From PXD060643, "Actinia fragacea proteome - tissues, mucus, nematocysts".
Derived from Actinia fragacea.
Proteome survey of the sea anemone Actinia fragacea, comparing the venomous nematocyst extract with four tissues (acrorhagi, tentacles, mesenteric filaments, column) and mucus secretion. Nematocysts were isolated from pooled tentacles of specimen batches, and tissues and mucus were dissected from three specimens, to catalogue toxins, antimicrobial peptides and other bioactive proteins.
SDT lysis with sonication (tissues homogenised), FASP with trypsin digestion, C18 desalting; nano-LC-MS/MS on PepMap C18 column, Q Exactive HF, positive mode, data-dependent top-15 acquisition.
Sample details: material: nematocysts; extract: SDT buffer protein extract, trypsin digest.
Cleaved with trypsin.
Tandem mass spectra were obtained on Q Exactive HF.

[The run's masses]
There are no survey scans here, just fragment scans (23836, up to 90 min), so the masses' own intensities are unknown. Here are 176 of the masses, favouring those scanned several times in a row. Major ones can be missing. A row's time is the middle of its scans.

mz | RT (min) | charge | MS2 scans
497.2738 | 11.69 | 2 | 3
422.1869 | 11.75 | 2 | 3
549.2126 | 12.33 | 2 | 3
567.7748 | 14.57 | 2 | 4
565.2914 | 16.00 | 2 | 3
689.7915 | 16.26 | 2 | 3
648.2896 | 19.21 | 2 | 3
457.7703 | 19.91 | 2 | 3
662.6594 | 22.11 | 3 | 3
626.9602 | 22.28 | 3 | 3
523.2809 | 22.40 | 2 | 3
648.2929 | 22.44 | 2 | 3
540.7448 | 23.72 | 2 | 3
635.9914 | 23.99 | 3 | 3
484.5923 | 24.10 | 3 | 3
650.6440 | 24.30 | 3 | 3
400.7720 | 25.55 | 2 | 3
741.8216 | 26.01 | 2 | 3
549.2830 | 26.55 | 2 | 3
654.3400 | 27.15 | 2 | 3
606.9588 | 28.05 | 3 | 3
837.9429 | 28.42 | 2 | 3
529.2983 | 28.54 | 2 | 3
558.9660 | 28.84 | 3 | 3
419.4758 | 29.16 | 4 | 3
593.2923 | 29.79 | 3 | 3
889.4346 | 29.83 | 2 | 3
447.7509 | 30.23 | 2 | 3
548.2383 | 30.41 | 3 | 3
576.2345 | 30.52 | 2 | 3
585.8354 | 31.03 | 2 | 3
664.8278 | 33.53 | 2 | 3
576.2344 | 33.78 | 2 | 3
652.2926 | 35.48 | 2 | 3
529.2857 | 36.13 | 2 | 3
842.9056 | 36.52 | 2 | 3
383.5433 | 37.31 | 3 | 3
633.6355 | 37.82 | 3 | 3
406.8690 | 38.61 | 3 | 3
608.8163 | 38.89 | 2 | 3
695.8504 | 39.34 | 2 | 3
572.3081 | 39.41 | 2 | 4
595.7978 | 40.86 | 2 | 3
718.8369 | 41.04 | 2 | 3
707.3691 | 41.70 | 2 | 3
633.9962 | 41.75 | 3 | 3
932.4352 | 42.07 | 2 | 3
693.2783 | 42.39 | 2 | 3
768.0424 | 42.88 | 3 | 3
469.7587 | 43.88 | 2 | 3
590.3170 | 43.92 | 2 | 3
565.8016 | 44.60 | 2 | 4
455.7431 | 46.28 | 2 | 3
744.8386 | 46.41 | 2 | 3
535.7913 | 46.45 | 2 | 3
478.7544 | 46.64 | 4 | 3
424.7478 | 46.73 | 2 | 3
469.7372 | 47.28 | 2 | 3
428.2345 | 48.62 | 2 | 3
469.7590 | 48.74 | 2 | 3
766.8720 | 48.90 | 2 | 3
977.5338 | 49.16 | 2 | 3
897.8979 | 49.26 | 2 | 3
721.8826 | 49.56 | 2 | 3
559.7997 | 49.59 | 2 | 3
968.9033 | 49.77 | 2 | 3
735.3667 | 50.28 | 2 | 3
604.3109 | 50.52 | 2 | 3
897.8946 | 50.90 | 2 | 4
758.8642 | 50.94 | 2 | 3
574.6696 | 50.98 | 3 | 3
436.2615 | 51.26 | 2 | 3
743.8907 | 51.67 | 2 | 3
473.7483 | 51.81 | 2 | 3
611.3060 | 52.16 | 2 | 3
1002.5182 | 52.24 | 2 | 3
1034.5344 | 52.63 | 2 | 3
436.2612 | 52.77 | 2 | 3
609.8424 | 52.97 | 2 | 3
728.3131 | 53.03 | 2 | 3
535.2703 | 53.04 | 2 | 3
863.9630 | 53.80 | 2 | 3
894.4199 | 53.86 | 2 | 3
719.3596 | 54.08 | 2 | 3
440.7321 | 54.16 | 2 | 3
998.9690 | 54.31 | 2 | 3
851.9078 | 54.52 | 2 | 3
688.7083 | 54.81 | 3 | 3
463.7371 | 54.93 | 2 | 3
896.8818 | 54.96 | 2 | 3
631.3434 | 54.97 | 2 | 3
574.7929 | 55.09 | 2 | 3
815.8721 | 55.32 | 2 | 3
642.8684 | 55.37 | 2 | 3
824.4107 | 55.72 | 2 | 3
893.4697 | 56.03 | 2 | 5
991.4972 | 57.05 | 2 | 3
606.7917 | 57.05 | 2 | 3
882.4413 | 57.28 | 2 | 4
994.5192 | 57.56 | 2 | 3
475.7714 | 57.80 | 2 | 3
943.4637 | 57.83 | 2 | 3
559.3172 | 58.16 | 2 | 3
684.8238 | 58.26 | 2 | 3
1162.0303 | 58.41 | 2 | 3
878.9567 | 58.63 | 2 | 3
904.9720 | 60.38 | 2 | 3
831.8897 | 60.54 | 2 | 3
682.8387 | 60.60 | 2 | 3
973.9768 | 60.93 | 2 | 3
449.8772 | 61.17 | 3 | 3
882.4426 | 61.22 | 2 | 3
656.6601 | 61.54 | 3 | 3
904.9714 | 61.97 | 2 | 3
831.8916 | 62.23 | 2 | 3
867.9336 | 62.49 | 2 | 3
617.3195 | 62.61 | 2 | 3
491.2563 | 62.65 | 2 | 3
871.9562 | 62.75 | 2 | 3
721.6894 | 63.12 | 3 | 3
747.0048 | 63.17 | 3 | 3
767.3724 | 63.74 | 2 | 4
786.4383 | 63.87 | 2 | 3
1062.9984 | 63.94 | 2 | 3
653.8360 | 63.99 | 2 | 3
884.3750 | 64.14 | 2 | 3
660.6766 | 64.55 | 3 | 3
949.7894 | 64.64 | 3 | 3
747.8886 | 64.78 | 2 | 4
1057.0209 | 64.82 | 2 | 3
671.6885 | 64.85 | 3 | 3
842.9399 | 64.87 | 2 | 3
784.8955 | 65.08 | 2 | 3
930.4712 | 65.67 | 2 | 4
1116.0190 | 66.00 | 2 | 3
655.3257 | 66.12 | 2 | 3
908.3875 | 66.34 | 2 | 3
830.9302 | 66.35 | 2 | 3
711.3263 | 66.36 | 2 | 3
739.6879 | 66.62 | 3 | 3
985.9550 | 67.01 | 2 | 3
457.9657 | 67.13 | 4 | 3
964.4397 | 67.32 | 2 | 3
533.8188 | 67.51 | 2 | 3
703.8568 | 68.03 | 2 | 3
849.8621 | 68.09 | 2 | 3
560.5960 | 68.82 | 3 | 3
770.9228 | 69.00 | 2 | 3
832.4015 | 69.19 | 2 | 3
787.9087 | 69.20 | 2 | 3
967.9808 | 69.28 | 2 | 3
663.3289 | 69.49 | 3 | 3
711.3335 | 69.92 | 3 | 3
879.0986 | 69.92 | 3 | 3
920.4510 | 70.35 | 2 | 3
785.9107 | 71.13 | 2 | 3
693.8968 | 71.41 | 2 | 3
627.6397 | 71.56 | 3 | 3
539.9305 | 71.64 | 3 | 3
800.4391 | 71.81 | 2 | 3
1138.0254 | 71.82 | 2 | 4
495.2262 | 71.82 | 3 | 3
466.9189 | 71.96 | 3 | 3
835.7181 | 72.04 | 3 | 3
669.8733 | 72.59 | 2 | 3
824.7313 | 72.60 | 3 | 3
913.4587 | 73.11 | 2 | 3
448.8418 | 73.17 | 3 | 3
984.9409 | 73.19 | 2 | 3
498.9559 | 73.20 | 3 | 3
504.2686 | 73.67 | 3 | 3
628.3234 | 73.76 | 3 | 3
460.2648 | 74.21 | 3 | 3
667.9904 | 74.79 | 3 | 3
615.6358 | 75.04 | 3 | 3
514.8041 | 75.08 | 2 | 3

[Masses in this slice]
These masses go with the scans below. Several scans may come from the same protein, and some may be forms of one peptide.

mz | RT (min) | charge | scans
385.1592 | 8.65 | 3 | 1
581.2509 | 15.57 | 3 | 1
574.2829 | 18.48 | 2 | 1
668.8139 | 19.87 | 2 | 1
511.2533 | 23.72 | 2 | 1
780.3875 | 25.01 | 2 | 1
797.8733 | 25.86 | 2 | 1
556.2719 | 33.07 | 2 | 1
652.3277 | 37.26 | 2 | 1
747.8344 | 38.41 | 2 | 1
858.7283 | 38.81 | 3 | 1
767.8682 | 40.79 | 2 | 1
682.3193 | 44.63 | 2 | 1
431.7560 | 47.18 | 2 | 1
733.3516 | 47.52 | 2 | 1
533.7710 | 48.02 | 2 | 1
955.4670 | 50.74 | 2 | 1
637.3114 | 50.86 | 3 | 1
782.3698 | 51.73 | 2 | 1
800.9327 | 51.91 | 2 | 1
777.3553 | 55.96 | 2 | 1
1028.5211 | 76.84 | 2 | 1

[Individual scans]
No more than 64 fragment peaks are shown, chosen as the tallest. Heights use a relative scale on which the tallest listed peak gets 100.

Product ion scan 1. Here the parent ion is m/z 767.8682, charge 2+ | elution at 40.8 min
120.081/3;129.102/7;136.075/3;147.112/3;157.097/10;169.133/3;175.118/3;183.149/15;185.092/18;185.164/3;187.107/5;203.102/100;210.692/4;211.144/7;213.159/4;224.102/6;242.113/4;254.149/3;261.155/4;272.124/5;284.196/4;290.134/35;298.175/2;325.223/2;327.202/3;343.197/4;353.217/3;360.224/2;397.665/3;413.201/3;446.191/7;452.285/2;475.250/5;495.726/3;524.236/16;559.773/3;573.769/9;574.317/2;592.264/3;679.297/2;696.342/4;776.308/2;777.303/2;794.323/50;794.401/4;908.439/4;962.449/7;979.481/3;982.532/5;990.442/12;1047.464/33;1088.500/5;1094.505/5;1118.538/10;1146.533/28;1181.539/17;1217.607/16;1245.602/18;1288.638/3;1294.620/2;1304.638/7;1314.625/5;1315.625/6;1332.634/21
Proposed peptides:
  TTSRGDFIFYGDR - 40%
Annotation:
y1	175.118
y11	1332.634
b2	203.102
b3	290.134
y11-H2O	1314.625
b2-H2O	185.092
b3-H2O	272.124
immonium F	120.081
immonium Y	136.075
y11-H2O+i	1315.625

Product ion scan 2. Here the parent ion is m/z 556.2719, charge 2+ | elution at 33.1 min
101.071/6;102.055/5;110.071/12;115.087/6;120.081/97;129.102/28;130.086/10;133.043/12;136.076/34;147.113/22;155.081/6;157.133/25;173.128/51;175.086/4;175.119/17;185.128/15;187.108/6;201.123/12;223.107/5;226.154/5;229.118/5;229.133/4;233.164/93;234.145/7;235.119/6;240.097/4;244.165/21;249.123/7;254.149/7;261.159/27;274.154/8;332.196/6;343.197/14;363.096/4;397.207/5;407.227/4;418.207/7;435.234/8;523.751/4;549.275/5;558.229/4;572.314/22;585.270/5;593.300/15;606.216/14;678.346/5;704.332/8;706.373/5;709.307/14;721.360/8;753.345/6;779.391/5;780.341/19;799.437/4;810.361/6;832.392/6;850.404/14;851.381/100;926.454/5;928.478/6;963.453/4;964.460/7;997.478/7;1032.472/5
Proposed peptides:
  FIAAC(+57.02)NPYR - 99%
Annotation:
y1	175.119
y3	435.234
y4	549.275
y5	709.307
y6	780.341
y7	851.381
y8	964.460
b2	261.159
b3	332.196
y3-NH3	418.207
a2	233.164
IA-CO internal	157.133
IA internal	185.128
immonium F	120.081
immonium C(cam)	133.043
immonium Y	136.076

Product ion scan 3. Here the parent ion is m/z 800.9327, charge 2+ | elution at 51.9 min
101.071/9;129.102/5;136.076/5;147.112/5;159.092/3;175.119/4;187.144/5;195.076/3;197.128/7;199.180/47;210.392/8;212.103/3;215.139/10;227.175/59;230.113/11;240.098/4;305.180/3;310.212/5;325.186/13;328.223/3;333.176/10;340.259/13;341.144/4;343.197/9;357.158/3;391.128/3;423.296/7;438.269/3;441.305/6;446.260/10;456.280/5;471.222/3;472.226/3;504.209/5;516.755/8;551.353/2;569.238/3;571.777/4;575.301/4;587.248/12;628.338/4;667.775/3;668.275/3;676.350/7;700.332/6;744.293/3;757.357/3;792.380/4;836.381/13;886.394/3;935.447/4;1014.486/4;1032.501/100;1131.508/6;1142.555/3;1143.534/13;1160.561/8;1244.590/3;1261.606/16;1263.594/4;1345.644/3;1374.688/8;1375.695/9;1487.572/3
Proposed peptides:
  IILTQPVC(+57.02)TEIGEK - 99%
Annotation:
y1	147.112
y3	333.176
y4	446.260
y5	575.301
y6	676.350
y7	836.381
y8	935.447
y9	1032.501
y9^2	516.755
y10	1160.561
y11	1261.606
y12	1374.688
b2	227.175
b3	340.259
b4	441.305
y1-H2O	129.102
y9-H2O	1014.486
y10-H2O	1142.555
y10-NH3	1143.534
y10-H2O^2	571.777
y11-NH3	1244.590
b4-H2O	423.296
b5-H2O	551.353
a2	199.180
LT-CO internal	187.144
PV internal	197.128
TQ-H2O internal	212.103
LT internal	215.139
TQ internal	230.113
ILT-H2O internal	310.212
QPV internal	325.186
ILT internal	328.223
LTQ internal	343.197
PVC(+57.02) internal	357.158
C(+57.02)TE internal	391.128
ILTQ internal	456.280
C(+57.02)TEI internal	504.209
PVC(+57.02)TE internal	587.248
PVC(+57.02)TEI internal	700.332
immonium Q	101.071
y12+i	1375.695

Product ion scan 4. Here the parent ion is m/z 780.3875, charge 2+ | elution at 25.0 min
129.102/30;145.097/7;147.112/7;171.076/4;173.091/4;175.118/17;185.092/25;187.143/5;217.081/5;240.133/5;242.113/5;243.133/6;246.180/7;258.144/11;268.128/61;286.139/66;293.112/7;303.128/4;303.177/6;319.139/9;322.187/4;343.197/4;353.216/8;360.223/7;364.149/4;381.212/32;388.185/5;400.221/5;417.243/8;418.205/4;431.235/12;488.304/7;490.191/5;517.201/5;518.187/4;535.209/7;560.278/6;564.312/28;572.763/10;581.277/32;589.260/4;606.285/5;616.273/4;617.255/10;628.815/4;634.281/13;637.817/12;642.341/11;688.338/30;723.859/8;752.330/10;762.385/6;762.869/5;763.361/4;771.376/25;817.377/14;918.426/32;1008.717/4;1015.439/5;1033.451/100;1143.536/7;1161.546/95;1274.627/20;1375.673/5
Proposed peptides:
  (+42.01)-AATIKDTEQEQQR - 99%
Annotation:
y1	175.118
y2	303.177
y3	431.235
y4	560.278
y5	688.338
y6	817.377
y7	918.426
y8	1033.451
y9	1161.546
y9^2	581.277
y10	1274.627
y10^2	637.817
y11	1375.673
y12^2	723.859
b2	185.092
b3	286.139
b6	642.341
y8-H2O	1015.439
y9-H2O	1143.536
y9-NH3^2	572.763
y10-H2O^2	628.815
b3-H2O	268.128
b4-H2O	381.212
a3	258.144
precursor-H2O^2	771.376
AT-CO internal	145.097
AT internal	173.091
DT internal	217.081

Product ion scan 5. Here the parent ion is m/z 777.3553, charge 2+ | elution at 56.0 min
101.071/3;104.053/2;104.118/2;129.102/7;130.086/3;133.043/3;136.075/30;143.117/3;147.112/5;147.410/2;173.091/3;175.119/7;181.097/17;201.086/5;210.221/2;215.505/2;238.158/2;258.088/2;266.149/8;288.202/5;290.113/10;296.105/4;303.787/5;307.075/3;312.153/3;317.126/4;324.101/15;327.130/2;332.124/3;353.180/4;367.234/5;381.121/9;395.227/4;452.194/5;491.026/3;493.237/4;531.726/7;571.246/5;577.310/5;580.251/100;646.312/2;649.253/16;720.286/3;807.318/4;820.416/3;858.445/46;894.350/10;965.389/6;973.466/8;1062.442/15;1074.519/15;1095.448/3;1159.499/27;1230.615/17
Proposed peptides:
  YC(+57.02)GVTDPSWAELR - 99%
Annotation:
y1	175.119
y2	288.202
y7	858.445
y8	973.466
y9	1074.519
y11	1230.615
b2	324.101
b3	381.121
a2	296.105
C(+57.02)GV internal	317.126
PSWAE internal	571.246
immonium C(cam)	133.043
immonium Y	136.075

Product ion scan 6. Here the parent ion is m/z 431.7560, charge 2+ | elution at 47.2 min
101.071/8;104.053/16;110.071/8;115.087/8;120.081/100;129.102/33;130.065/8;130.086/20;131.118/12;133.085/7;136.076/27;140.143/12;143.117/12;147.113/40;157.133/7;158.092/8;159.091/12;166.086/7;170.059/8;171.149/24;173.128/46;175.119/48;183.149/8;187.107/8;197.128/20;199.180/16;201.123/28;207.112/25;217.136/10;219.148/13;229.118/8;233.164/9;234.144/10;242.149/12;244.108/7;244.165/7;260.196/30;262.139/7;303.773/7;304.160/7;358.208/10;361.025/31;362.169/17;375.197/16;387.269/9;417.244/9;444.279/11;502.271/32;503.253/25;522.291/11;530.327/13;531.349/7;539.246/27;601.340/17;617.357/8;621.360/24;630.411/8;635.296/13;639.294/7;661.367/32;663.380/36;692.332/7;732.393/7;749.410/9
Proposed peptides:
  IQVFDIK - 85%
Annotation:
y1	147.113
y2	260.196
y4	522.291
y5	621.360
y6	749.410
b2	242.149
y1-H2O	129.102
y1-NH3	130.086
y6-NH3	732.393
VFD internal	362.169
immonium Q	101.071
immonium F	120.081

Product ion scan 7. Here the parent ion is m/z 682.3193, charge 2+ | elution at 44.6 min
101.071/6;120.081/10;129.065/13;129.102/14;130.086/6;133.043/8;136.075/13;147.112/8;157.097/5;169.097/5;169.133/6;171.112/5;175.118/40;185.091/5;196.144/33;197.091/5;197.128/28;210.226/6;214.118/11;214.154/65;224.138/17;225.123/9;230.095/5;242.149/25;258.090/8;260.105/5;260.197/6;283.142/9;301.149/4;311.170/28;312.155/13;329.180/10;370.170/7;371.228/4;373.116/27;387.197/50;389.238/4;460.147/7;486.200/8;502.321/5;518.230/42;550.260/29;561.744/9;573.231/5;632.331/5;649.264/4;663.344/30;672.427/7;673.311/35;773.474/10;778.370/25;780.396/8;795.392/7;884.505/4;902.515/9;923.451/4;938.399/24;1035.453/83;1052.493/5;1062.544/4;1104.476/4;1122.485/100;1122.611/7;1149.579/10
Proposed peptides:
  QISPC(+57.02)DLYPDR - 99%
Annotation:
y1	175.118
y3	387.197
y4	550.260
y5	663.344
y6	778.370
y7	938.399
y8	1035.453
y8^2	518.230
y9	1122.485
y9^2	561.744
b2	242.149
b3	329.180
y3-NH3	370.170
y9-H2O	1104.476
b2-H2O	224.138
b2-NH3	225.123
b3-H2O	311.170
b3-NH3	312.155
a1	101.071
a2	214.154
precursor-H2O^2	673.311
SP-CO internal	157.097
SP internal	185.091
PC(+57.02)-CO internal	230.095
PC(+57.02) internal	258.090
PC(+57.02)D internal	373.116
SPC(+57.02)D internal	460.147
PC(+57.02)DL internal	486.200
PC(+57.02)DLY internal	649.264
immonium C(cam)	133.043
immonium Y	136.075

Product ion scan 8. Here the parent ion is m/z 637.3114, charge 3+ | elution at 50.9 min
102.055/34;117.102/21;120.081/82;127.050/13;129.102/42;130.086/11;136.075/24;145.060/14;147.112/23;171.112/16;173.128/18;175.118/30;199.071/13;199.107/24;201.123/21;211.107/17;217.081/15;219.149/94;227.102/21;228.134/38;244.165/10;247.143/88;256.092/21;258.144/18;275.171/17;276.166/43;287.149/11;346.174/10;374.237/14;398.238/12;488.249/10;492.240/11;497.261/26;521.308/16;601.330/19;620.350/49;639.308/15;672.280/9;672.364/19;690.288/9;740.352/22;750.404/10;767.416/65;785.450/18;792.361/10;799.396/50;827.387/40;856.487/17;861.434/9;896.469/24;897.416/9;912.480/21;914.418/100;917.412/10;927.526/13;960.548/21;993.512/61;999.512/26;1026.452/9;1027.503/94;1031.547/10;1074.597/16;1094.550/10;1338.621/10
Proposed peptides:
  VQESKDETPEFGQFLR - 90%
Annotation:
y1	175.118
y5	620.350
y6	767.416
y7	896.469
y8	993.512
y8^2	497.261
y9	1094.550
y11	1338.621
b2	228.134
b8	917.412
y8-H2O^2	488.249
y15-NH3^2	897.416
b2-NH3	211.107
immonium E	102.055
immonium F	120.081
Probably mixed in: VFLSSTFTDTR (2+), giving b2 247.143, y2 276.166, y4 492.240, y5 639.308, y6 740.352, y7 827.387, y8 914.418, y9 1027.503

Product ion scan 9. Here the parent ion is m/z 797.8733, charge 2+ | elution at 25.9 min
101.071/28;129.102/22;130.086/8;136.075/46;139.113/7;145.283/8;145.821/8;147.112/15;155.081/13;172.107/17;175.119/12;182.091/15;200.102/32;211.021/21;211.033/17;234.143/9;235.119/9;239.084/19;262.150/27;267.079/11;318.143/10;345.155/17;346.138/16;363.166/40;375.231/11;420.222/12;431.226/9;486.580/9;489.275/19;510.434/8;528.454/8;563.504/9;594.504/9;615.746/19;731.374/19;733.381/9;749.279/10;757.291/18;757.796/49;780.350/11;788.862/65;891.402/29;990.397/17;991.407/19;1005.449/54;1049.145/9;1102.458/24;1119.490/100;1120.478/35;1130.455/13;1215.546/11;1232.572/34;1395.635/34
Proposed peptides:
  QAYLNNC(+57.02)NQNLSR - 99%
Annotation:
y1	175.119
y2	262.150
y3	375.231
y4	489.275
y6	731.374
y7	891.402
y8	1005.449
y9	1119.490
y10	1232.572
y11	1395.635
b2	200.102
b3	363.166
y9-NH3	1102.458
y10-NH3	1215.546
b2-H2O	182.091
b3-H2O	345.155
b3-NH3	346.138
a1	101.071
a2	172.107
precursor-H2O^2	788.862
immonium Y	136.075

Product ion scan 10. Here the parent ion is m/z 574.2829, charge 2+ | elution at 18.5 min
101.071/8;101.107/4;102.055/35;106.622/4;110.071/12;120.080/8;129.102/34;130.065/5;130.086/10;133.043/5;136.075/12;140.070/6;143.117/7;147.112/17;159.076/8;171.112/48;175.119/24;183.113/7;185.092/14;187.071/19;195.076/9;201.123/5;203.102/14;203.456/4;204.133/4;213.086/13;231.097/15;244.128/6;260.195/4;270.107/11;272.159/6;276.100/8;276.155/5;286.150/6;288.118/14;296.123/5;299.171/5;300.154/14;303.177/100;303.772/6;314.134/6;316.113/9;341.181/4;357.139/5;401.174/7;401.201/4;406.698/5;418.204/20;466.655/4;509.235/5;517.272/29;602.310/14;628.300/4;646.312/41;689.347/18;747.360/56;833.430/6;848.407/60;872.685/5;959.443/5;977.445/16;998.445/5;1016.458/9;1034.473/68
Proposed peptides:
  LGETTEVDQR - 99%
Annotation:
y1	175.119
y2	303.177
y3	418.204
y4	517.272
y5	646.312
y6	747.360
y7	848.407
y8	977.445
y9	1034.473
b2	171.112
b3	300.154
b4	401.201
y2-NH3	286.150
y3-NH3	401.174
y5-H2O	628.300
y8-H2O	959.443
y9-H2O	1016.458
a2	143.117
a3	272.159
GE-CO internal	159.076
TT-H2O internal	185.092
GE internal	187.071
TT internal	203.102
ET-H2O internal	213.086
ET internal	231.097
GET-H2O internal	270.107
GET internal	288.118
immonium Q	101.071
immonium E	102.055

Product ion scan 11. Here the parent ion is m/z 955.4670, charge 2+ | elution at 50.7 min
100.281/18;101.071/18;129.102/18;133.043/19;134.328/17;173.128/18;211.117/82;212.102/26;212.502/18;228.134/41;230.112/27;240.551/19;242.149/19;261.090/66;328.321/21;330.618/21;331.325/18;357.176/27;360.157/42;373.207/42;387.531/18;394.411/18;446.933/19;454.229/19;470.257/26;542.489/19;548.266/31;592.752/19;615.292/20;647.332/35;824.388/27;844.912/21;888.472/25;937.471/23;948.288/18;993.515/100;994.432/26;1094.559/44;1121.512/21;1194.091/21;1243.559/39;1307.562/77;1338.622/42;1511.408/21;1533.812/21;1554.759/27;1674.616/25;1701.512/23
The same neutral mass as scan 8, in a different charge state and at about the same time. Recurring here: scan 8's b2, y8, y9 and y11.
Proposed peptides:
  VQESKDETPEFGQFLR - 90%
Annotation:
y8	993.515
y9	1094.559
y11	1338.622
b2	228.134
b3	357.176
immonium Q	101.071

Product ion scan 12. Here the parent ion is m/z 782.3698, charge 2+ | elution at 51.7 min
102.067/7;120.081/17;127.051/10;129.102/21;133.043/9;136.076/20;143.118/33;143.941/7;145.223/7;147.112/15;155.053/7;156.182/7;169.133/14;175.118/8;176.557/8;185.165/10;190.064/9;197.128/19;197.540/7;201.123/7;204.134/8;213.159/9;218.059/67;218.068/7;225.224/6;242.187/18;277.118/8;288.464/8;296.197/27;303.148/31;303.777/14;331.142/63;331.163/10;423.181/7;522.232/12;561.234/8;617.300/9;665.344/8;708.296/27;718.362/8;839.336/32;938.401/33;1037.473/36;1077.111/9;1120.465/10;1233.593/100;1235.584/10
Proposed peptides:
  C(+57.02)GIPVVVMGETGC(+57.02)GK - 99%
Annotation:
y1	147.112
y2	204.134
y5	522.232
y7	708.296
y8	839.336
y9	938.401
y10	1037.473
y12	1233.593
y12^2	617.300
b2	218.059
b3	331.142
y1-H2O	129.102
a1	133.043
a2	190.064
a3	303.148
PV-CO internal	169.133
PV internal	197.128
PVV internal	296.197

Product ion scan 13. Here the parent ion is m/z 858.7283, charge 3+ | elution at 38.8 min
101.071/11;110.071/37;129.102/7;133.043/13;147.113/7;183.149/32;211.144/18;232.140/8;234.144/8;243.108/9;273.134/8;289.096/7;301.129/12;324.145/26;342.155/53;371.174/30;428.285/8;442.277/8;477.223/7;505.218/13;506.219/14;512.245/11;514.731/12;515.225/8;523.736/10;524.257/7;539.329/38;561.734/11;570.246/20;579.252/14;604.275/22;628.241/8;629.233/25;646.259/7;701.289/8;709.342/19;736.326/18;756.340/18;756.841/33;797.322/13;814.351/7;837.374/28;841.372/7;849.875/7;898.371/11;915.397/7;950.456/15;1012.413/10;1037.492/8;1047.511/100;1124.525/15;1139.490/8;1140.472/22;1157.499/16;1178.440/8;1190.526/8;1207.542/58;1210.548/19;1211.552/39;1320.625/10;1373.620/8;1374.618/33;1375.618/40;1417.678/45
Proposed peptides:
  QC(+57.02)NKDPATNQPIC(+57.02)PLTC(+57.02)NDLSK - 99%
Annotation:
y1	147.113
y2	234.144
y6	736.326
y7	837.374
y8	950.456
y9	1047.511
y9^2	524.257
y10	1207.542
y10^2	604.275
y11	1320.625
y12	1417.678
y12^2	709.342
b2	289.096
b5	646.259
b7	814.351
b8	915.397
b9^2	515.225
b10	1157.499
b10^2	579.252
y1-H2O	129.102
y10-NH3	1190.526
b5-NH3	629.233
b7-NH3	797.322
b8-NH3	898.371
b9-NH3	1012.413
b9-H2O^2	506.219
b10-H2O	1139.490
b10-NH3	1140.472
b10-H2O^2	570.246
a1	101.071
PI-CO internal	183.149
PI internal	211.144
NQ internal	243.108
PIC(+57.02) internal	371.174
PATNQ internal	512.245
PLTC(+57.02)ND internal	701.289
immonium C(cam)	133.043

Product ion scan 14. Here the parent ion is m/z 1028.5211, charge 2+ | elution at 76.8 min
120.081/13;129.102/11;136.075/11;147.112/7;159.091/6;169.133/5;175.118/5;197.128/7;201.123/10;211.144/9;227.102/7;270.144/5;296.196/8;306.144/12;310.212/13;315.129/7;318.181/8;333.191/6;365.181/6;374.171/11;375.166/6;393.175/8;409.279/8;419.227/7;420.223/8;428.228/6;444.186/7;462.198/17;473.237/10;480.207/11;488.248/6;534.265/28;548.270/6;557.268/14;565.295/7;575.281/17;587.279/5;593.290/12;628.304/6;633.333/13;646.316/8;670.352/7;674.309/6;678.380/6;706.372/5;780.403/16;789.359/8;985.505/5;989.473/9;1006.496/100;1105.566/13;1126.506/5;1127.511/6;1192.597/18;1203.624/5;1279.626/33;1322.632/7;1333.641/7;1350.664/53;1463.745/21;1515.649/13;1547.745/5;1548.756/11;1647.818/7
Proposed peptides:
  LSSTGFIASSVPEFVNSWK - 99%
Annotation:
y1	147.112
y2	333.191
y3	420.223
y4	534.265
y5	633.333
y6	780.403
y8	1006.496
y9	1105.566
y10	1192.597
y11	1279.626
y12	1350.664
y13	1463.745
b2	201.123
b6	593.290
b7	706.372
y1-H2O	129.102
y8-NH3	989.473
y12-NH3	1333.641
b3-H2O	270.144
b6-H2O	575.281
a6	565.295
a7	678.380
VP-CO internal	169.133
VP internal	197.128
PE internal	227.102
TGF internal	306.144
GFI internal	318.181
PEF internal	374.171
STGF internal	393.175
TGFI internal	419.227
VPEF internal	473.237
PEFVN internal	587.279
PEFVNS internal	674.309
immonium F	120.081
immonium W	159.091

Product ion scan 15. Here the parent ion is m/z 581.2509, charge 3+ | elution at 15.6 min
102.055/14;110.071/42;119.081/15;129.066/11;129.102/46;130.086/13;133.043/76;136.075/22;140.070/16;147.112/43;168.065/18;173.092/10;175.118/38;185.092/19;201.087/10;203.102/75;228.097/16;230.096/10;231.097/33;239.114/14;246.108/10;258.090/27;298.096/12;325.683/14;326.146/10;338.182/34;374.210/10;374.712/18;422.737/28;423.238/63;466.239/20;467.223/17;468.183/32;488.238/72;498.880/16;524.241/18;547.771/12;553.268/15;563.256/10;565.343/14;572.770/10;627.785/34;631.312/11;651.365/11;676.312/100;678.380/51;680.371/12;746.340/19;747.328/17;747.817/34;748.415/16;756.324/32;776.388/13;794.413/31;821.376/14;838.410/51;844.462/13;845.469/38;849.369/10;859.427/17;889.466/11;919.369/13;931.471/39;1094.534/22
Proposed peptides:
  TEC(+57.02)PC(+57.02)YHNDKVYR - 99%
Annotation:
y1	175.118
y2	338.182
y4	565.343
y5	680.371
y6	794.413
y7	931.471
y7^2	466.239
y8	1094.534
y8^2	547.771
y9^2	627.785
y10^2	676.312
y11^2	756.324
b2	231.097
y11-H2O^2	747.328
y11-NH3^2	747.817
a2	203.102
immonium E	102.055
immonium H	110.071
immonium C(cam)	133.043
immonium Y	136.075

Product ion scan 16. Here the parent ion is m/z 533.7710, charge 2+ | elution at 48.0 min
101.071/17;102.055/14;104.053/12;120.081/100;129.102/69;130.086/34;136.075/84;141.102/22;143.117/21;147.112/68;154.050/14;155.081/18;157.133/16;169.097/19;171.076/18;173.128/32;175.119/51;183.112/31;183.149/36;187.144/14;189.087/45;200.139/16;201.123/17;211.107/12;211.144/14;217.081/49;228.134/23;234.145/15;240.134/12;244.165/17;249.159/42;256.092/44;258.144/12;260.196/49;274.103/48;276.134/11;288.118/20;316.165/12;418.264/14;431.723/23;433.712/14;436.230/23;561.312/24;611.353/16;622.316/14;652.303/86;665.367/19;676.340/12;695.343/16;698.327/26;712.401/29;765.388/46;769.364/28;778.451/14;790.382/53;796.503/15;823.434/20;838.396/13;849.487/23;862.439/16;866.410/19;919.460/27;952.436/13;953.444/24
Proposed peptides:
  FGPLSENFR - 99%
Annotation:
y1	175.119
y3	436.230
y5	652.303
y6	765.388
y7	862.439
y7^2	431.723
y8	919.460
immonium E	102.055
immonium F	120.081

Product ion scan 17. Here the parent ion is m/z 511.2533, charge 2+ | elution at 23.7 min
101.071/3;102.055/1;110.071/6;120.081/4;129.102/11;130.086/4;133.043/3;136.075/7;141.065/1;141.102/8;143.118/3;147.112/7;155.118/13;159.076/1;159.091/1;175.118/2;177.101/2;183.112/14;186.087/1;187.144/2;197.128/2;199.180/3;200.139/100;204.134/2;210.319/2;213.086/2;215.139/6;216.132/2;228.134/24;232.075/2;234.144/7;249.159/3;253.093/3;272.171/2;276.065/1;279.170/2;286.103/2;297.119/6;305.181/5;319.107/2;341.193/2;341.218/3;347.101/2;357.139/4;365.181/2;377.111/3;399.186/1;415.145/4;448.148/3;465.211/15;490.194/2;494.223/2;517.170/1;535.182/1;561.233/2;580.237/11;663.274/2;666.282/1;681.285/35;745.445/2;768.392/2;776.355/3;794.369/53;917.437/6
Proposed peptides:
  NIITDC(+57.02)ASK - 99%
Annotation:
y1	147.112
y2	234.144
y3	305.181
y4	465.211
y5	580.237
y6	681.285
y7	794.369
b2	228.134
b3	341.218
y1-H2O	129.102
y1-NH3	130.086
y2-H2O	216.132
y6-H2O	663.274
y7-H2O	776.355
a2	200.139
AS-H2O internal	141.065
AS internal	159.076
IT-CO internal	187.144
IT-H2O internal	197.128
IT internal	215.139
C(+57.02)A internal	232.075
DC(+57.02) internal	276.065
C(+57.02)AS internal	319.107
DC(+57.02)A internal	347.101
TDC(+57.02) internal	377.111
TDC(+57.02)A internal	448.148
ITDC(+57.02) internal	490.194
immonium C(cam)	133.043

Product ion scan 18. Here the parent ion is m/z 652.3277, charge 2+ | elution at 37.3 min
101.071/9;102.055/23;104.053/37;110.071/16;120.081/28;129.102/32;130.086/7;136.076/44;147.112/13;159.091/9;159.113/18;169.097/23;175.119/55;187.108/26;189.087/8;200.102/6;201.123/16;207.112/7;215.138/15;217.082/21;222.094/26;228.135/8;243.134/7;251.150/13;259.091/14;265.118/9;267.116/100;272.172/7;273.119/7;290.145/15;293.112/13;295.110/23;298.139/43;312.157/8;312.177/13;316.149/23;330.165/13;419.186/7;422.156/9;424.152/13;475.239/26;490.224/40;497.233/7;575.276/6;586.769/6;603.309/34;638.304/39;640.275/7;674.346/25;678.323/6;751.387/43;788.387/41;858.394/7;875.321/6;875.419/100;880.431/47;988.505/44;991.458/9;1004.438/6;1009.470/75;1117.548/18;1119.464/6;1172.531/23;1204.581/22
Proposed peptides:
  VSELSNALAEDR - 99%
Annotation:
y1	175.119
y2	290.145
y3	419.186
y4	490.224
y5	603.309
y6	674.346
y7	788.387
y8	875.419
y9	988.505
y10	1117.548
y11	1204.581
b2	187.108
b3	316.149
y2-NH3	273.119
y8-NH3	858.394
b2-H2O	169.097
b3-H2O	298.139
a2	159.113
SEL-H2O internal	312.157
SEL internal	330.165
immonium E	102.055
Probably mixed in: MYEELYYHR (2+), giving b2 295.110, y2 312.177, b3 424.152, y3 475.239, y4 638.304, y5 751.387, y6 880.431, y7 1009.470, y8 1172.531

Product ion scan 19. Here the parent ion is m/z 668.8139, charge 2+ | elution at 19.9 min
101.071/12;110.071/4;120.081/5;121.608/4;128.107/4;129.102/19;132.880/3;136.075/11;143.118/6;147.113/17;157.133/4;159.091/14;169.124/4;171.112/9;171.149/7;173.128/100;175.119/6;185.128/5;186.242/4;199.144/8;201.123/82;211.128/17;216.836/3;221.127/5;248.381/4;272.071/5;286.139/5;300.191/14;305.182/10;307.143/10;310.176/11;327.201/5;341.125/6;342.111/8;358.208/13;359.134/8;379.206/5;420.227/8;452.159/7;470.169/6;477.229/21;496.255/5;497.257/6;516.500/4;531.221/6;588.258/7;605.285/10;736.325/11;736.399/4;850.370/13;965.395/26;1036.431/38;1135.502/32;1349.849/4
Proposed peptides:
  TVVADNMQGDASK as its M+1 isotope - 99%
Annotation:
y1	147.113
y3	305.182
y5	477.229
y6	605.285
y7	736.325
y8	850.370
y9	965.395
y10	1036.431
y11	1135.502
b2	201.123
b3	300.191
y1-H2O	129.102
y6-NH3	588.258
a2	173.128
VA-CO internal	143.118
VA internal	171.112
VV-CO internal	171.149
VV internal	199.144
VAD internal	286.139
immonium Q	101.071

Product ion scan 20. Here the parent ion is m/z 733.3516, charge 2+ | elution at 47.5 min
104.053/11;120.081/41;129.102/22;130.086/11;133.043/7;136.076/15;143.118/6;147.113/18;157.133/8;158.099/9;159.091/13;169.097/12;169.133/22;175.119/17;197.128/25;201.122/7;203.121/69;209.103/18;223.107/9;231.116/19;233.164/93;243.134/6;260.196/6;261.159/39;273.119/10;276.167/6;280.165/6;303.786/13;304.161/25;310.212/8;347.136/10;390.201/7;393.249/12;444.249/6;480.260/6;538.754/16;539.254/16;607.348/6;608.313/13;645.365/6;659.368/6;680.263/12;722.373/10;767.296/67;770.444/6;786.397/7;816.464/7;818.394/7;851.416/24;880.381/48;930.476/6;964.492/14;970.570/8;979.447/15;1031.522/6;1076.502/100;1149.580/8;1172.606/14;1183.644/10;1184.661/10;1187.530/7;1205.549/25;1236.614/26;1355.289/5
Proposed peptides:
  FIEPVISTC(+57.02)DER - 99%
Annotation:
y1	175.119
y2	304.161
y5	680.263
y6	767.296
y7	880.381
y8	979.447
y9	1076.502
y9^2	538.754
y10	1205.549
b2	261.159
b3	390.201
y10-H2O	1187.530
a2	233.164
PV-CO internal	169.133
PV internal	197.128
IS internal	201.122
IE internal	243.134
PVI internal	310.212
immonium F	120.081
immonium C(cam)	133.043
y9^2+i	539.254

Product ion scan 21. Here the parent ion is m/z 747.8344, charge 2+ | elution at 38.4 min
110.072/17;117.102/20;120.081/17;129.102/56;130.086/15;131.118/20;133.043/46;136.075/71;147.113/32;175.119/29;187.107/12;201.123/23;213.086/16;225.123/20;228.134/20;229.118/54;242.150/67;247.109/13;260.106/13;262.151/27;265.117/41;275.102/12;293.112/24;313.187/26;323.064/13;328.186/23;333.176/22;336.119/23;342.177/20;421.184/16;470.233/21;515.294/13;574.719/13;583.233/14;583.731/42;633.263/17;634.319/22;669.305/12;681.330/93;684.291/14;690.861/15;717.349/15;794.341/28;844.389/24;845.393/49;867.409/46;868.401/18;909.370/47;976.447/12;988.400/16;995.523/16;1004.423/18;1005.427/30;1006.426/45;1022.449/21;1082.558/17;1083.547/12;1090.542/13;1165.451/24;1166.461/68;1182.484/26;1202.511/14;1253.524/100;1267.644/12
Proposed peptides:
  IQAC(+57.02)LDAMTNDSR - 99%
Annotation:
y1	175.119
y2	262.151
y7	794.341
y8	909.370
y9	1022.449
y10	1182.484
y11	1253.524
b2	242.150
b3	313.187
y9-NH3	1005.427
y10-NH3	1165.451
y10-NH3^2	583.233
b2-NH3	225.123
immonium C(cam)	133.043

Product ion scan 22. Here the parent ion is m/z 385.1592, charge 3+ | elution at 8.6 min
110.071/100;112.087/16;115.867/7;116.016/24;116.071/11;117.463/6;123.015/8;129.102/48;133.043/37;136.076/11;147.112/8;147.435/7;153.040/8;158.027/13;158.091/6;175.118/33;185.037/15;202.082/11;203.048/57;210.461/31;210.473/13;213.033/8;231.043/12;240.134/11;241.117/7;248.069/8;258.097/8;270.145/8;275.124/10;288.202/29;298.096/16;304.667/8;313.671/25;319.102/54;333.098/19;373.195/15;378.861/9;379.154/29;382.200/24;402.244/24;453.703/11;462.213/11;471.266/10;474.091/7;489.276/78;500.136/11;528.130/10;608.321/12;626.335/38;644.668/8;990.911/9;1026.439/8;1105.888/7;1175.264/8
Proposed peptides:
  C(+39.99)SC(+57.02)HHSNIR - 75%
Annotation:
y1	175.118
y2	288.202
y3	402.244
y4	489.276
y5	626.335
y5^2	313.671
y6^2	382.200
y7^2	462.213
b2	231.043
b4	528.130
b5^2	333.098
y1-NH3	158.091
y4-H2O	471.266
y5-H2O	608.321
y5-H2O^2	304.667
y6-H2O^2	373.195
y7-NH3^2	453.703
b2-H2O	213.033
a1	116.016
a2	203.048
a4	500.136
precursor-H2O^3	379.154
SN internal	202.082
SC(+57.02) internal	248.069
HH internal	275.124
C(+57.02)H internal	298.096
immonium H	110.071
immonium R-NH3	112.087
immonium C(cam)	133.043

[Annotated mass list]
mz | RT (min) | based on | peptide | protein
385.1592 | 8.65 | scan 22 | C(+39.99)SC(+57.02)HHSNIR (uncertain) | Mucin-5AC-like (A0A6P8HLS4), if the peptide is right
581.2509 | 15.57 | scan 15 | TEC(+57.02)PC(+57.02)YHNDKVYR | Mucin-5AC-like (A0A6P8HLS4)
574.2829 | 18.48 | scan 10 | LGETTEVDQR | WASH complex subunit 4-like (A0A6P8J610)
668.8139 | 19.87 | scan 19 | TVVADNMQGDASK as its M+1 isotope | E3 ubiquitin-protein ligase RNF213-like (A0A6P8I3M5)
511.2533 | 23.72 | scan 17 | NIITDC(+57.02)ASK | Mucin-5AC-like (A0A6P8HLS4)
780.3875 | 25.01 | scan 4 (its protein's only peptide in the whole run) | (+42.01)-AATIKDTEQEQQR | LOW QUALITY PROTEIN: WD repeat and FYVE domain-containing protein 2-like (A0A6P8J6Y1) (rests on one peptide)
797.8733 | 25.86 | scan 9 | QAYLNNC(+57.02)NQNLSR | WASH complex subunit 4-like (A0A6P8J610)
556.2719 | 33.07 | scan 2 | FIAAC(+57.02)NPYR | E3 ubiquitin-protein ligase RNF213-like (A0A6P8I3M5)
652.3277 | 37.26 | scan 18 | VSELSNALAEDR | Unconventional myosin-XVIIIa-like (A0A6P8H9N8)
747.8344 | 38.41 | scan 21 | IQAC(+57.02)LDAMTNDSR | E3 ubiquitin-protein ligase RNF213-like (A0A6P8I3M5)
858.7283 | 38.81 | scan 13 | QC(+57.02)NKDPATNQPIC(+57.02)PLTC(+57.02)NDLSK | Mucin-5AC-like (A0A6P8HLS4)
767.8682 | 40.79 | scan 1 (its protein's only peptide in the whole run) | TTSRGDFIFYGDR (only a guess) | Uracil phosphoribosyltransferase homolog (A0A6P8IQI3), if the peptide is right (rests on one peptide)
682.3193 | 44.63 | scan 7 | QISPC(+57.02)DLYPDR | Mucin-5AC-like (A0A6P8HLS4)
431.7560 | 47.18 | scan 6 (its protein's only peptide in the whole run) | IQVFDIK | E3 ubiquitin-protein ligase TRIM71-like (A0A6P8IW74) (rests on one peptide)
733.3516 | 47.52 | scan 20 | FIEPVISTC(+57.02)DER | E3 ubiquitin-protein ligase RNF213-like (A0A6P8I3M5)
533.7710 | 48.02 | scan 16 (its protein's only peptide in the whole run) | FGPLSENFR | Amidophosphoribosyltransferase (A0A6P8HMM0) (rests on one peptide)
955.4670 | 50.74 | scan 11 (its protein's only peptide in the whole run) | VQESKDETPEFGQFLR | ATP synthase subunit b (A0A6P8HAR8) (rests on one peptide)
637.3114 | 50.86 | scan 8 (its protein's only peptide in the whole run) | VQESKDETPEFGQFLR | ATP synthase subunit b (A0A6P8HAR8) (rests on one peptide)
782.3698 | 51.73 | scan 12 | C(+57.02)GIPVVVMGETGC(+57.02)GK | E3 ubiquitin-protein ligase RNF213-like (A0A6P8I3M5)
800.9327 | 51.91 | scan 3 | IILTQPVC(+57.02)TEIGEK | protein-synthesizing GTPase (A0A6P8H7D9)
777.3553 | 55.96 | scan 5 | YC(+57.02)GVTDPSWAELR | E3 ubiquitin-protein ligase RNF213-like (A0A6P8I3M5)
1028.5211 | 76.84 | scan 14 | LSSTGFIASSVPEFVNSWK | Mucin-5AC-like (A0A6P8HLS4)

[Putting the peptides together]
- Scans 2, 5, 12, 19, 20 and 21: 6 peptides of E3 ubiquitin-protein ligase RNF213-like (LOC116298210, A0A6P8I3M5, Actinia tenebrosa). These scans cover residues 612-624, 811-825, 919-927, 1310-1322 and 3177-3201 of its 3706 residues.
- Scans 7, 13, 14, 15 and 17: 5 peptides of Mucin-5AC-like (LOC116293413, A0A6P8HLS4, Actinia tenebrosa). These scans cover residues 1187-1195, 1206-1227, 1260-1272, 1557-1575 and 1585-1595 of its 1848 residues. Scan 22 may belong here too.
- Scans 9 and 10: 2 peptides of WASH complex subunit 4-like (LOC116307297, A0A6P8J610, Actinia tenebrosa). These scans cover residues 295-304 and 380-392 of its 1163 residues.